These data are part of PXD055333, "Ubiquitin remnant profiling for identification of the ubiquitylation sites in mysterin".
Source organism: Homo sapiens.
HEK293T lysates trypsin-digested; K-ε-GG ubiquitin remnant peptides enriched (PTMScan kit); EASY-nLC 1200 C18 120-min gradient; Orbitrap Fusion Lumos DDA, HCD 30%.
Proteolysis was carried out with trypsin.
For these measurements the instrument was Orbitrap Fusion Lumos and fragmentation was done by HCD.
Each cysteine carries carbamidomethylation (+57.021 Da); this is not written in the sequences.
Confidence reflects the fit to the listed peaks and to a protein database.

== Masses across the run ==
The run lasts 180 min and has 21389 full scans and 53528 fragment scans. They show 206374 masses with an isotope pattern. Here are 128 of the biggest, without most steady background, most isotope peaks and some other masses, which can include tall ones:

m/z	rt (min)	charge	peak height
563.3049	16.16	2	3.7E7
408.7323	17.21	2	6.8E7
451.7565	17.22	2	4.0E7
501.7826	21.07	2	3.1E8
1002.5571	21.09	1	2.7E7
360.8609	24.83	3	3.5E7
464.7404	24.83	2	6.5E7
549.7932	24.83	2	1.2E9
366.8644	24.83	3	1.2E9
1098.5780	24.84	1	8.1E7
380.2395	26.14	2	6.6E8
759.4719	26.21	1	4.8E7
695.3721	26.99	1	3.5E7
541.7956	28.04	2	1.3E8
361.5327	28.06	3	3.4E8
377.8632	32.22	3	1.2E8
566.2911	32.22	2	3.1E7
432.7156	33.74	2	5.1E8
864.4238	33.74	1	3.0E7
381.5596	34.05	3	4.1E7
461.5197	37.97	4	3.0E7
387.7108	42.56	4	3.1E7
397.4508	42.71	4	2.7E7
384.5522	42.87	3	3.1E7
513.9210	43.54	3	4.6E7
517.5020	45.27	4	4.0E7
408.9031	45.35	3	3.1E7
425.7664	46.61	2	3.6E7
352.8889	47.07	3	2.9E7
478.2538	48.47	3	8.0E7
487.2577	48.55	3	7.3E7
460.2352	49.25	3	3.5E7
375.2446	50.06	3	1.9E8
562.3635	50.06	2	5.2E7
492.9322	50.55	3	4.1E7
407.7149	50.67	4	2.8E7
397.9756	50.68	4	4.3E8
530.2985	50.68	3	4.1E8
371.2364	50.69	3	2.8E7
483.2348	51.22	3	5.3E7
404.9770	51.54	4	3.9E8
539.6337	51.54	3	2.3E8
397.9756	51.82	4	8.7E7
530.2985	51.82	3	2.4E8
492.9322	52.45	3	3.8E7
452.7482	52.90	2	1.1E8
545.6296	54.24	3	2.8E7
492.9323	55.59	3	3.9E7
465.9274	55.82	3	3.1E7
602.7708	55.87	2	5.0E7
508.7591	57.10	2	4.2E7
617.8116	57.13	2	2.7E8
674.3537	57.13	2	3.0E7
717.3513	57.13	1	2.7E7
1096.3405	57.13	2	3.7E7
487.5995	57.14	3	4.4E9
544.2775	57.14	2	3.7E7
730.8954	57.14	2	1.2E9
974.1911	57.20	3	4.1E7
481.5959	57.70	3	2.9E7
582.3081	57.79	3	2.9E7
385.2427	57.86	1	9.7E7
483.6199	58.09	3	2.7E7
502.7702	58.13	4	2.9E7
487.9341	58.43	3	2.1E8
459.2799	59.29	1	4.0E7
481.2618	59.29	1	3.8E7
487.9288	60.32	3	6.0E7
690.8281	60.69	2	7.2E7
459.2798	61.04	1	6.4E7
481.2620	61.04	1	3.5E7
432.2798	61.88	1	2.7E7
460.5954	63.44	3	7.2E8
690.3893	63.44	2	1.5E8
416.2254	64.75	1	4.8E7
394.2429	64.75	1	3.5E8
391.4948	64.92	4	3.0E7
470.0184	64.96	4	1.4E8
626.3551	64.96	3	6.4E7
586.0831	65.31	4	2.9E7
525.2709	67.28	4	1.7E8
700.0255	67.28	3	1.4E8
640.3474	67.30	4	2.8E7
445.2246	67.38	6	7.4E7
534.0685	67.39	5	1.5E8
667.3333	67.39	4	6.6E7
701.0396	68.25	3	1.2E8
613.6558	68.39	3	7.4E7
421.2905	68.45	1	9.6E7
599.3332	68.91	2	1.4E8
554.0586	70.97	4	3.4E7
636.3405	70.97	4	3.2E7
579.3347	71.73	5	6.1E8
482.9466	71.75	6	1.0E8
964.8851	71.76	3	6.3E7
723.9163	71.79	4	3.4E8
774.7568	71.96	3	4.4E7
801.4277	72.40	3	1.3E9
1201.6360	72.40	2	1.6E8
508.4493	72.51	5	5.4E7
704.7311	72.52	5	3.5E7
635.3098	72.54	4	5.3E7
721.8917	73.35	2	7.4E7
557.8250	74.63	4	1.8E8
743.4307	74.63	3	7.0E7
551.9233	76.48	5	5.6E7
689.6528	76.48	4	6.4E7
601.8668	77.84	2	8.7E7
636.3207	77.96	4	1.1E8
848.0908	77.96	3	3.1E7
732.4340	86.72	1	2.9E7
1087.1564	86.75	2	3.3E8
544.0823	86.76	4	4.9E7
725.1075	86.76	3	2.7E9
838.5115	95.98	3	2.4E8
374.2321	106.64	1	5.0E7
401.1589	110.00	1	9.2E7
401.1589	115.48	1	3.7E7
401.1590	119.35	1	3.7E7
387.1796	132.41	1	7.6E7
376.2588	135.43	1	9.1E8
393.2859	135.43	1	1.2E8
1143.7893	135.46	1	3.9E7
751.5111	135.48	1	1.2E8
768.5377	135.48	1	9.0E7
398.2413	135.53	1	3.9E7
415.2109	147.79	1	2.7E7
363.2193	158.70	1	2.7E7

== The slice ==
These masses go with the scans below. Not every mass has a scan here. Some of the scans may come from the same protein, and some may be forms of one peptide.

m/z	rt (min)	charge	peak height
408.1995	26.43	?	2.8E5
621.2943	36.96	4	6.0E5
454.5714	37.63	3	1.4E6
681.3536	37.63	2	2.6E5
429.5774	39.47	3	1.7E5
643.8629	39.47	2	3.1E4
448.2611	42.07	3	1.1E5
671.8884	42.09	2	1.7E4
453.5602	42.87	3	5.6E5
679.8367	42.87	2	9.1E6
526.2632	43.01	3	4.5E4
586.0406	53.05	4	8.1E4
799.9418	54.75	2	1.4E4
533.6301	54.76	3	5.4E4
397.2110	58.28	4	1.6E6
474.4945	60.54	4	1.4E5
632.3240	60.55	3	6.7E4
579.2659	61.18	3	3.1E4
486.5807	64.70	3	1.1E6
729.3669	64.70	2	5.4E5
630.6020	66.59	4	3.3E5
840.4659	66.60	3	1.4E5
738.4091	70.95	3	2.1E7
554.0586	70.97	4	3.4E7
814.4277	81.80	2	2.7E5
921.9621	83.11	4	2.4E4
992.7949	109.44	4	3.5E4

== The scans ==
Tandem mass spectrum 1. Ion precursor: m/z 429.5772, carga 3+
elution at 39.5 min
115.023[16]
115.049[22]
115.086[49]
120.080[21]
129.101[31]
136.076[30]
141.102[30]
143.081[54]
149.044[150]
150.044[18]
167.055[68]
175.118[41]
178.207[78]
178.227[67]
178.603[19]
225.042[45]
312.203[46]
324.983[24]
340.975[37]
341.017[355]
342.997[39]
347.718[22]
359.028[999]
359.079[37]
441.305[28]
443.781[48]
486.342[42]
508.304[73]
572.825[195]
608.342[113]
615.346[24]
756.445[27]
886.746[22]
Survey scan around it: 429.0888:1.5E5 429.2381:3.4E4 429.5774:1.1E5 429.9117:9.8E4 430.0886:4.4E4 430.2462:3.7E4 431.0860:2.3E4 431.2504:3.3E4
Assignments:
m/z 175.12: y1 +R
m/z 443.78: y6++
m/z 508.30: y7++ +E
m/z 572.83: y8++ +E
m/z 608.34: y9++ +A
m/z 143.08: b2 +AA
m/z 756.45: y5-NH3
m/z 115.09: a2
Assignment: AAEELSK(gg)LRR
How sure: secure, 99%
Protein: Programmed cell death 6-interacting protein (PDCD6IP, Q8WUM4)

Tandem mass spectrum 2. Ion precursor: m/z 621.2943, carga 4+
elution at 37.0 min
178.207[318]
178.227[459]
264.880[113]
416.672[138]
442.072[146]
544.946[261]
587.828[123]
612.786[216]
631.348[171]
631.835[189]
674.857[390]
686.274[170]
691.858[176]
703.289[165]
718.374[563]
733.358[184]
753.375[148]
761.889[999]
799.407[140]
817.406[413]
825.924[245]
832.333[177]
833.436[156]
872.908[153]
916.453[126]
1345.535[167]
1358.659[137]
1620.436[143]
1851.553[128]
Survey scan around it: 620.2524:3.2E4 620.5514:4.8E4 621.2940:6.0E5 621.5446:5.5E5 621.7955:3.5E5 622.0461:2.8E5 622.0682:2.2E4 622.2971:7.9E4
Assignments:
m/z 833.44: y7
m/z 587.83: y9++ +VK(gg)
m/z 631.35: y10++ +S
m/z 674.86: y11++ +S
m/z 718.37: y12++ +S
m/z 761.89: y13++ +S
m/z 825.92: y14++ +Q
m/z 703.29: b6
m/z 832.33: b7 +E
m/z 416.67: b7++
m/z 753.38: y13-NH3++
m/z 817.41: y14-NH3++
Assignment: NDKSEEEQSSSSVK(gg)KDETNVK
How sure: favoured, 80%
Could also be: NDKSEEEQSSSSVKKDETNVK(gg) - outside chance, 5%
Localization is not certain.
Protein: Heterogeneous nuclear ribonucleoproteins C1/C2 (HNRNPC, P07910)

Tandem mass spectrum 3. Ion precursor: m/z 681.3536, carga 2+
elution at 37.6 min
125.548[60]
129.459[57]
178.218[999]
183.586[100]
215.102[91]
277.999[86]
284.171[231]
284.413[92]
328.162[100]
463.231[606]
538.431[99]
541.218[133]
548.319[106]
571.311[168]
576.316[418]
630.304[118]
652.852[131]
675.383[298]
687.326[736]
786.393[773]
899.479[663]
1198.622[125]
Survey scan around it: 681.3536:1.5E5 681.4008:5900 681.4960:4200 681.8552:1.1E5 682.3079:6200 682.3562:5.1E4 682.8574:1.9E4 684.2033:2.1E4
Assignments:
m/z 284.17: y2 +HK
m/z 630.30: y5 +CSV
m/z 687.33: y6 +G
m/z 786.39: y7 +V
m/z 899.48: y8 +I
m/z 571.31: y9++ +K(gg)
m/z 463.23: b3 +YGK(gg)
m/z 576.32: b4 +I
m/z 675.38: b5 +V
m/z 548.32: a4
Assignment: YGK(gg)IVGCSVHK
How sure: secure, 99%
Protein: Heterogeneous nuclear ribonucleoproteins C1/C2 (HNRNPC, P07910) (or a close relative)

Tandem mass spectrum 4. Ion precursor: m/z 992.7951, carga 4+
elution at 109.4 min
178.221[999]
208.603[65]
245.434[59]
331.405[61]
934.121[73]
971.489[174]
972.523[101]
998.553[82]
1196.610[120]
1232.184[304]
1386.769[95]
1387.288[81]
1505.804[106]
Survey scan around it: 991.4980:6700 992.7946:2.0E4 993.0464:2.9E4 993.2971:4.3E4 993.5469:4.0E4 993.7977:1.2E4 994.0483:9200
Assignments:
m/z 998.55: y17++
m/z 1232.18: y22++
m/z 1386.77: y25++ +PVI
m/z 971.49: b10
m/z 1196.61: b12 +PQ
m/z 1505.80: b15 +PVI
Assignment: DRGSGLLGSQPQPVIPASVIPEELISQAQVVLQGK(gg)SR
How sure: uncertain, 60%
Protein: E3 ubiquitin-protein ligase UBR5 (UBR5, O95071), if the peptide is right

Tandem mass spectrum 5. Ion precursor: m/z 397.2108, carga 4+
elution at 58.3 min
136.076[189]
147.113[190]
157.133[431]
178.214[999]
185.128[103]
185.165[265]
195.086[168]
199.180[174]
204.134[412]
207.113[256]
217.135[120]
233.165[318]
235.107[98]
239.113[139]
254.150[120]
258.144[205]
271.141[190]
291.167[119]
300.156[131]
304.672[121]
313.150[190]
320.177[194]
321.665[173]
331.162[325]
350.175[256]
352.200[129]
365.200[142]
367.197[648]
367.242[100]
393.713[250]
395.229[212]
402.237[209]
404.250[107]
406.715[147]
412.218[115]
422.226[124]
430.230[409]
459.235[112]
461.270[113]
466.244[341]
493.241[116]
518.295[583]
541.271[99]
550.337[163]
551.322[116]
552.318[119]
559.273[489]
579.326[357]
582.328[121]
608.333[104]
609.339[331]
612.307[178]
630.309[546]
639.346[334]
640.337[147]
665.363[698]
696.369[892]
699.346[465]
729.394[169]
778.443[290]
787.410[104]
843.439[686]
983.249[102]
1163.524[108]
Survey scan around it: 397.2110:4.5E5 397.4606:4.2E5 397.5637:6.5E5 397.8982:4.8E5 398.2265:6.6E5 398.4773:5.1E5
Assignments:
m/z 147.11: y1 +K
m/z 204.13: y2 +G
m/z 367.20: y3 +Y
m/z 609.34: y4 +K(gg)
m/z 696.37: y5 +S
m/z 843.44: y6 +F
m/z 422.23: y6++
m/z 331.16: b3 +KSD
m/z 430.23: b4 +V
m/z 559.27: b5 +E
m/z 630.31: b6 +A
m/z 350.18: y3-NH3
m/z 313.15: b3-H2O
m/z 412.22: b4-H2O
m/z 612.31: b6-H2O
m/z 402.24: a4
m/z 300.16: internal VEA
m/z 493.24: internal SK(gg)Y
m/z 136.08: immonium Y
Assignment: KSDVEAIFSK(gg)YGK
How sure: secure, 99%
Protein: Heterogeneous nuclear ribonucleoproteins C1/C2 (HNRNPC, P07910) (or a close relative)

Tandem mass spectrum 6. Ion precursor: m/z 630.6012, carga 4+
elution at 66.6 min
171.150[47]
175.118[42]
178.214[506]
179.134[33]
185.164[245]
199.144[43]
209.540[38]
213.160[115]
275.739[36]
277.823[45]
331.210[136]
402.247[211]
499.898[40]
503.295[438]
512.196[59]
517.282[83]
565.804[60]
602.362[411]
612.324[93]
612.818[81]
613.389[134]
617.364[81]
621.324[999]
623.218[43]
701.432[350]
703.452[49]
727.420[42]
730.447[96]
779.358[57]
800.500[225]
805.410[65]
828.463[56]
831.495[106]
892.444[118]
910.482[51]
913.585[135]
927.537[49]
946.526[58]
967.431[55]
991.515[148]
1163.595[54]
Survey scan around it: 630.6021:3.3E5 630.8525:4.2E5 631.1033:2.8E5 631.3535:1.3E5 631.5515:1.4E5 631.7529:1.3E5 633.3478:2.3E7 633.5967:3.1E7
Assignments:
m/z 175.12: y1 +R
m/z 331.21: y3 +GV
m/z 402.25: y4 +A
m/z 503.30: y5 +T
m/z 602.36: y6 +V
m/z 701.43: y7 +V
m/z 800.50: y8 +V
m/z 913.59: y9 +I
m/z 213.16: b2 +IV
m/z 805.41: b7
m/z 892.44: b8 +S
m/z 991.52: b9 +V
m/z 1163.60: b11 +TA
m/z 185.16: a2
m/z 171.15: internal VV-CO
m/z 199.14: internal VV
Assignment: IVADKDYSVTANSK(gg)IVVVTAGVR
How sure: secure, 99%
Protein: L-lactate dehydrogenase B chain (LDHB, P07195)

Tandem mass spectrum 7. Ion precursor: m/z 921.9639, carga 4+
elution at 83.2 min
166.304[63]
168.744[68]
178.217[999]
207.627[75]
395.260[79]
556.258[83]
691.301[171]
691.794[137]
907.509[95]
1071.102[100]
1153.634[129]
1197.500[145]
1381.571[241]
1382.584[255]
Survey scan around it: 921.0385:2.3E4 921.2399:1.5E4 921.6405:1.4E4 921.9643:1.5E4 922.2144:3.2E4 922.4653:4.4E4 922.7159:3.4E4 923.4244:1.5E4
Assignments:
m/z 1197.50: y10
m/z 1381.57: y12 +PS
m/z 691.30: y12++
m/z 1071.10: b18++
m/z 1382.58: y12 13C
Assignment: K(gg)TSEVDLAKPLVKFIQQTYPSGGEEQAQYCR
How sure: outside chance, 30%
Could also be: KTSEVDLAKPLVK(gg)FIQQTYPSGGEEQAQYCR - outside chance, 15%; KTSEVDLAK(gg)PLVKFIQQTYPSGGEEQAQYCR - outside chance, 15%
Localization is not certain.
Protein: Programmed cell death 6-interacting protein (PDCD6IP, Q8WUM4), if the peptide is right

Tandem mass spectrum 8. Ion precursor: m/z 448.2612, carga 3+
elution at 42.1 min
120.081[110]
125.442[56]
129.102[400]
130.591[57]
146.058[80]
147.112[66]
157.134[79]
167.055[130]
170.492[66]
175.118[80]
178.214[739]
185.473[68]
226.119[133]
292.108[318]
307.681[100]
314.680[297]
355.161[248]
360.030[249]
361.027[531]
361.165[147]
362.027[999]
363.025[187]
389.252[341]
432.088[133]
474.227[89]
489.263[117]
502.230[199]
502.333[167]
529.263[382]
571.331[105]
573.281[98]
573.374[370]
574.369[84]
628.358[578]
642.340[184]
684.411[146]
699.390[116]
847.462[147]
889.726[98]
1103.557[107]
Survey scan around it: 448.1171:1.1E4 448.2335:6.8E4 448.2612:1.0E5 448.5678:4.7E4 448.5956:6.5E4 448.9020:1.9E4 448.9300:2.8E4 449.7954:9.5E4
Assignments:
m/z 147.11: y1 +K
m/z 389.25: y2 +K(gg)
m/z 502.33: y3 +I
m/z 573.37: y4 +A
m/z 529.26: b5
m/z 642.34: b6 +L
m/z 129.10: y1-H2O
m/z 684.41: y5-NH3
Assignment: LKGDDLQAIK(gg)K
How sure: secure, 98%
Protein: Heterogeneous nuclear ribonucleoproteins C1/C2 (HNRNPC, P07910)

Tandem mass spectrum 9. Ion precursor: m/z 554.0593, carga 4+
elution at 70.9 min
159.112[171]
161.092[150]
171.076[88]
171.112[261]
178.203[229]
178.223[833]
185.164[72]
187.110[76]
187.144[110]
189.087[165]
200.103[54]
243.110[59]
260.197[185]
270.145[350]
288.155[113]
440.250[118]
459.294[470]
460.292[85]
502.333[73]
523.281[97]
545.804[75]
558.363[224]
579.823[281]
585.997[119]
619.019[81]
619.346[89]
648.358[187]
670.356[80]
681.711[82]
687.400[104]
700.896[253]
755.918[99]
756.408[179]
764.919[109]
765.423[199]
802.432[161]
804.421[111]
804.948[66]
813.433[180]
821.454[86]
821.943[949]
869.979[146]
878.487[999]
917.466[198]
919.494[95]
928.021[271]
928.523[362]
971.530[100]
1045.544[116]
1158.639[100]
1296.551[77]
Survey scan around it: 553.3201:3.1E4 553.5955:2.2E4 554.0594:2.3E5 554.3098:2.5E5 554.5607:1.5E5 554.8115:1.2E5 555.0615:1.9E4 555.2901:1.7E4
Assignments:
m/z 260.20: y2 +LK
m/z 459.29: y4 +AQ
m/z 558.36: y5 +V
m/z 687.40: y6 +E
m/z 802.43: y7 +D
m/z 917.47: y8 +D
m/z 1045.54: y9 +K
m/z 523.28: y9++
m/z 1158.64: y10 +L
m/z 579.82: y10++
m/z 700.90: y11++ +K(gg)
m/z 764.92: y12++ +Q
m/z 821.94: y13++ +N
m/z 878.49: y14++ +I
m/z 586.00: y14+++
m/z 928.02: y15++ +V
m/z 619.02: y15+++
m/z 971.53: y16++ +S
m/z 681.71: y17+++ +T
m/z 171.11: b2 +GL
m/z 755.92: y12-H2O++
m/z 756.41: y12-NH3++
m/z 869.98: y14-NH3++
m/z 919.49: y15-NH3++
m/z 440.25: b5-H2O
m/z 159.11: internal SV-CO
m/z 161.09: internal TS-CO
m/z 171.08: internal TS-H2O
m/z 187.11: internal SV
m/z 189.09: internal TS
m/z 200.10: internal AQ
m/z 243.11: internal NQ
m/z 270.15: internal TSV-H2O
m/z 288.16: internal TSV
m/z 765.42: y12++ 13C
m/z 928.52: y15++ 13C
Assignment: GLTSVINQK(gg)LKDDEVAQLK
How sure: secure, 99%
Protein: L-lactate dehydrogenase B chain (LDHB, P07195)

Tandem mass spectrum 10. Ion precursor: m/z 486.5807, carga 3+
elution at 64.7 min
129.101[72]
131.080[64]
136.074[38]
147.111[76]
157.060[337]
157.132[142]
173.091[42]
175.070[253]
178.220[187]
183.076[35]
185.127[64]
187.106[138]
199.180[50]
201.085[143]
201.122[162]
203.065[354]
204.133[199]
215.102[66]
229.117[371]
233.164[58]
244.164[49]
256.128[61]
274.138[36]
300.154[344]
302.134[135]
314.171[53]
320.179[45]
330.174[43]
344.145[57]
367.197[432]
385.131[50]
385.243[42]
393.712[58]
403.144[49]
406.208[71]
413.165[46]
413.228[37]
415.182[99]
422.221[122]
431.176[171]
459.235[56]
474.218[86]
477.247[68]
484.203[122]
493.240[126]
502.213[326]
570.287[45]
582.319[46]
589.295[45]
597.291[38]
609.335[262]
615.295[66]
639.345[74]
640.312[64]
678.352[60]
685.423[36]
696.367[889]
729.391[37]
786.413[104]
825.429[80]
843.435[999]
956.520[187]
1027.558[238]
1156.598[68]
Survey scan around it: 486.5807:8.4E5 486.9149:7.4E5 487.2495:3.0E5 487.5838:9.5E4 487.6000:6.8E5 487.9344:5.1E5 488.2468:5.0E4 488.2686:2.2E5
Relative to scan 5, this peptide measures about 128.09 Da lighter. Shared peaks include that scan's y1, y2, y3, y4, y5, y6 and y6++. Moved by the same mass: scan 5's b3 to 203.07 (b2 here), b4 to 302.13 (b3 here), b5 to 431.18 (b4 here), b6 to 502.21 (b5 here).
Assignments:
m/z 147.11: y1 +K
m/z 204.13: y2 +G
m/z 367.20: y3 +Y
m/z 609.34: y4 +K(gg)
m/z 696.37: y5 +S
m/z 843.44: y6 +F
m/z 422.22: y6++
m/z 956.52: y7 +I
m/z 1027.56: y8 +A
m/z 1156.60: y9 +E
m/z 203.07: b2 +SD
m/z 302.13: b3 +V
m/z 431.18: b4 +E
m/z 502.21: b5 +A
m/z 615.30: b6 +I
m/z 129.10: y1-H2O
m/z 187.11: y2-NH3
m/z 678.35: y5-H2O
m/z 825.43: y6-H2O
m/z 570.29: y9-NH3++
m/z 413.17: b4-H2O
m/z 484.20: b5-H2O
m/z 597.29: b6-H2O
m/z 175.07: a2
m/z 274.14: a3
m/z 474.22: a5
m/z 157.13: internal AI-CO
m/z 173.09: internal EA-CO
m/z 183.08: internal EA-H2O
m/z 185.13: internal AI
m/z 201.09: internal EA
m/z 201.12: internal VE-CO
m/z 215.10: internal DV
m/z 229.12: internal VE
m/z 300.15: internal VEA
m/z 314.17: internal EAI
m/z 330.17: internal SK(gg)
m/z 344.15: internal DVE
m/z 406.21: internal K(gg)Y
m/z 415.18: internal DVEA
m/z 459.24: internal FSK(gg)-H2O
m/z 477.25: internal FSK(gg)
m/z 493.24: internal SK(gg)Y
m/z 640.31: internal FSK(gg)Y
m/z 136.07: immonium Y
Assignment: SDVEAIFSK(gg)YGK
How sure: secure, 99%
Protein: Heterogeneous nuclear ribonucleoproteins C1/C2 (HNRNPC, P07910) (or a close relative)

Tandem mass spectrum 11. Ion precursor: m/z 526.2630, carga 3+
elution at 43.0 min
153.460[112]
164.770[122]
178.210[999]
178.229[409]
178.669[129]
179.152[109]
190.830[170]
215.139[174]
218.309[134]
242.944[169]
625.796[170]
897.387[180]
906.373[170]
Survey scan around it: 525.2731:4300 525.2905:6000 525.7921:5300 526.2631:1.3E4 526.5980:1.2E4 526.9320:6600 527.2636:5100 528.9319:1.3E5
Assignments:
m/z 906.37: y8
m/z 215.14: b2 +TL
Assignment: TLITK(gg)GCQAEADR
How sure: uncertain, 60%
Protein: RRP12-like protein (RRP12, Q5JTH9), if the peptide is right

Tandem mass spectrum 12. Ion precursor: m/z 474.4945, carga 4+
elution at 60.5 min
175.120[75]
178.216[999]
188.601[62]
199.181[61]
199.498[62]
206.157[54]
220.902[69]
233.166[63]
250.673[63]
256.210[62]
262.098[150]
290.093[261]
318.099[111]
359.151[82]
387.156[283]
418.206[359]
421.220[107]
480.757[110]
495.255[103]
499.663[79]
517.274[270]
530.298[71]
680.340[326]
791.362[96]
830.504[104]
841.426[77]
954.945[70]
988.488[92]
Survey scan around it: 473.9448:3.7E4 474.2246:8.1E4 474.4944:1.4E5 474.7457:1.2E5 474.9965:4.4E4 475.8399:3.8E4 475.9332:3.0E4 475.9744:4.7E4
Assignments:
m/z 175.12: y1 +R
m/z 418.21: y3 +NE
m/z 517.27: y4 +V
m/z 680.34: y5 +Y
m/z 841.43: b7
m/z 421.22: b7++
m/z 791.36: y6-NH3
Assignment: SVHK(gg)GFAFVQYVNER
How sure: probable, 90%
Protein: Heterogeneous nuclear ribonucleoproteins C1/C2 (HNRNPC, P07910)

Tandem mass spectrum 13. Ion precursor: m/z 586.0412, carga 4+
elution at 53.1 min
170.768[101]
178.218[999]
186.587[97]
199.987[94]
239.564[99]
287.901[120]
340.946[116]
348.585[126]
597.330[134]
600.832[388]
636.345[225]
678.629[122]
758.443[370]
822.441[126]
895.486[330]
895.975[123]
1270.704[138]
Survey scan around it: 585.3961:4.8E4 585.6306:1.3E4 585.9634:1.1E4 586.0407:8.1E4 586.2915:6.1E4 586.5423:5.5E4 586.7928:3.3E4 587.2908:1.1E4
Assignments:
m/z 758.44: y8
m/z 895.49: y9 +H
m/z 600.83: y12++ +PAH
m/z 636.35: y13++ +A
Assignment: GSEFMFEK(gg)APAHHPAAISTAK
How sure: uncertain, 60%
Protein: RRP12-like protein (RRP12, Q5JTH9), if the peptide is right

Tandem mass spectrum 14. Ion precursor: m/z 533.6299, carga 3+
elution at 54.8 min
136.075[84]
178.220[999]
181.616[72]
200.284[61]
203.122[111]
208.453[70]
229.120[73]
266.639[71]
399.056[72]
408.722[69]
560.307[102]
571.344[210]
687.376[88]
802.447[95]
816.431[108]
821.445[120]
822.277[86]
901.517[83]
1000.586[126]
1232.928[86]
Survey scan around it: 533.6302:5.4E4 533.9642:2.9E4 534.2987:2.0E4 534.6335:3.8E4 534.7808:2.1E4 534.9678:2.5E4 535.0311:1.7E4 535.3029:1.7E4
Assignments:
m/z 560.31: y6
m/z 802.45: y7 +K(gg)
m/z 901.52: y8 +V
m/z 1000.59: y9 +V
m/z 229.12: b2 +ID
Assignment: IDELQVVK(gg)TGGTPK
How sure: probable, 90%
Protein: E3 ubiquitin-protein ligase UBR5 (UBR5, O95071)

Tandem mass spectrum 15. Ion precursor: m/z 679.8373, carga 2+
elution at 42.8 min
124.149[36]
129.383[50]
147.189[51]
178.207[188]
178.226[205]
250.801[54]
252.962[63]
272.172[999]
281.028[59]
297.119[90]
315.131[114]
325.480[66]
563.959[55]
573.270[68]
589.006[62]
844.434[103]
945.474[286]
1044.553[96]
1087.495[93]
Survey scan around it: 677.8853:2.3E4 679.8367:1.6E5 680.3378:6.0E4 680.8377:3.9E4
Assignments:
m/z 272.17: y2 +PR
m/z 844.43: y6
m/z 945.47: y7 +T
m/z 1044.55: y8 +V
m/z 315.13: b3 +(ac)-ASN
m/z 1087.50: b9
m/z 297.12: b3-H2O
Assignment: (ac)-ASNVTNK(gg)TDPR
How sure: probable, 90%
Protein: Heterogeneous nuclear ribonucleoproteins C1/C2 (HNRNPC, P07910)

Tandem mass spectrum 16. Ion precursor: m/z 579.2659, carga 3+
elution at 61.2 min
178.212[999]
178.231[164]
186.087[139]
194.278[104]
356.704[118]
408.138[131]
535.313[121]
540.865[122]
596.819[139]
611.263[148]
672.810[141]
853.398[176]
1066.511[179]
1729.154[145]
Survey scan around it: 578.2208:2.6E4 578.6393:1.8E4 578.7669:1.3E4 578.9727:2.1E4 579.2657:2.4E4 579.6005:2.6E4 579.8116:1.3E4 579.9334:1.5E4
Assignments:
m/z 611.26: y5
m/z 853.40: y6 +K(gg)
m/z 1066.51: y8 +NV
m/z 408.14: b3 +YDE
Assignment: YDEYVNVK(gg)DFSDK
How sure: probable, 90%
Protein: Programmed cell death 6-interacting protein (PDCD6IP, Q8WUM4)

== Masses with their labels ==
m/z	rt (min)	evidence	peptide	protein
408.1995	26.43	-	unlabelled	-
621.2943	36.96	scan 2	NDKSEEEQSSSSVK(gg)KDETNVK (site uncertain)	HNRNPC
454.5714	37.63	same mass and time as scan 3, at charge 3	YGK(gg)IVGCSVHK	HNRNPC (or a close relative)
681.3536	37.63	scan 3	YGK(gg)IVGCSVHK	HNRNPC (or a close relative)
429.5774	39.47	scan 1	AAEELSK(gg)LRR	PDCD6IP
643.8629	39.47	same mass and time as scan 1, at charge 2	AAEELSK(gg)LRR	PDCD6IP
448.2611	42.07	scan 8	LKGDDLQAIK(gg)K	HNRNPC
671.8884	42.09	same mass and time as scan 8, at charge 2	LKGDDLQAIK(gg)K	HNRNPC
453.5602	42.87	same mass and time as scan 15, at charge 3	(ac)-ASNVTNK(gg)TDPR	HNRNPC
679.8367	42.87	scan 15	(ac)-ASNVTNK(gg)TDPR	HNRNPC
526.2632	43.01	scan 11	TLITK(gg)GCQAEADR (uncertain)	RRP12, if the peptide is right
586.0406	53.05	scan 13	GSEFMFEK(gg)APAHHPAAISTAK (uncertain)	RRP12, if the peptide is right
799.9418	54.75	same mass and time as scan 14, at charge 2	IDELQVVK(gg)TGGTPK	UBR5
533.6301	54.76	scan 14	IDELQVVK(gg)TGGTPK	UBR5
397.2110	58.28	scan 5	KSDVEAIFSK(gg)YGK	HNRNPC (or a close relative)
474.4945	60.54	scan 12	SVHK(gg)GFAFVQYVNER	HNRNPC
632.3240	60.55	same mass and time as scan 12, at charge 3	SVHK(gg)GFAFVQYVNER	HNRNPC
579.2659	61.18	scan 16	YDEYVNVK(gg)DFSDK	PDCD6IP
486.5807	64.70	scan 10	SDVEAIFSK(gg)YGK	HNRNPC (or a close relative)
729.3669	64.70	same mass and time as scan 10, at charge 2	SDVEAIFSK(gg)YGK	HNRNPC (or a close relative)
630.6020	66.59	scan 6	IVADKDYSVTANSK(gg)IVVVTAGVR	LDHB
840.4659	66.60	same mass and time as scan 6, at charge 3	IVADKDYSVTANSK(gg)IVVVTAGVR	LDHB
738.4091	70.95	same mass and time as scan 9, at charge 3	GLTSVINQK(gg)LKDDEVAQLK	LDHB
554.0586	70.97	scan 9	GLTSVINQK(gg)LKDDEVAQLK	LDHB
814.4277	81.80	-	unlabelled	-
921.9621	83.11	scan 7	K(gg)TSEVDLAKPLVKFIQQTYPSGGEEQAQYCR (only a guess)	PDCD6IP, if the peptide is right
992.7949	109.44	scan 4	DRGSGLLGSQPQPVIPASVIPEELISQAQVVLQGK(gg)SR (uncertain)	UBR5, if the peptide is right

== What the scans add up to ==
- Scans 1 and 16: 2 peptides of Programmed cell death 6-interacting protein (PDCD6IP, Q8WUM4). These scans cover residues 42-51 and 291-303 of its 868 residues. Scan 7 may belong here too.
- Scans 2, 3, 5, 8, 10, 12 and 15: 7 peptides of Heterogeneous nuclear ribonucleoproteins C1/C2 (HNRNPC, P07910). These scans cover residues 2-12, 30-61, 188-198 and 230-250 of its 306 residues. 3 of the peptides could also come from a close relative.
- Scans 6 and 9: 2 peptides of L-lactate dehydrogenase B chain (LDHB, P07195). These scans cover residues 78-100 and 300-318 of its 334 residues.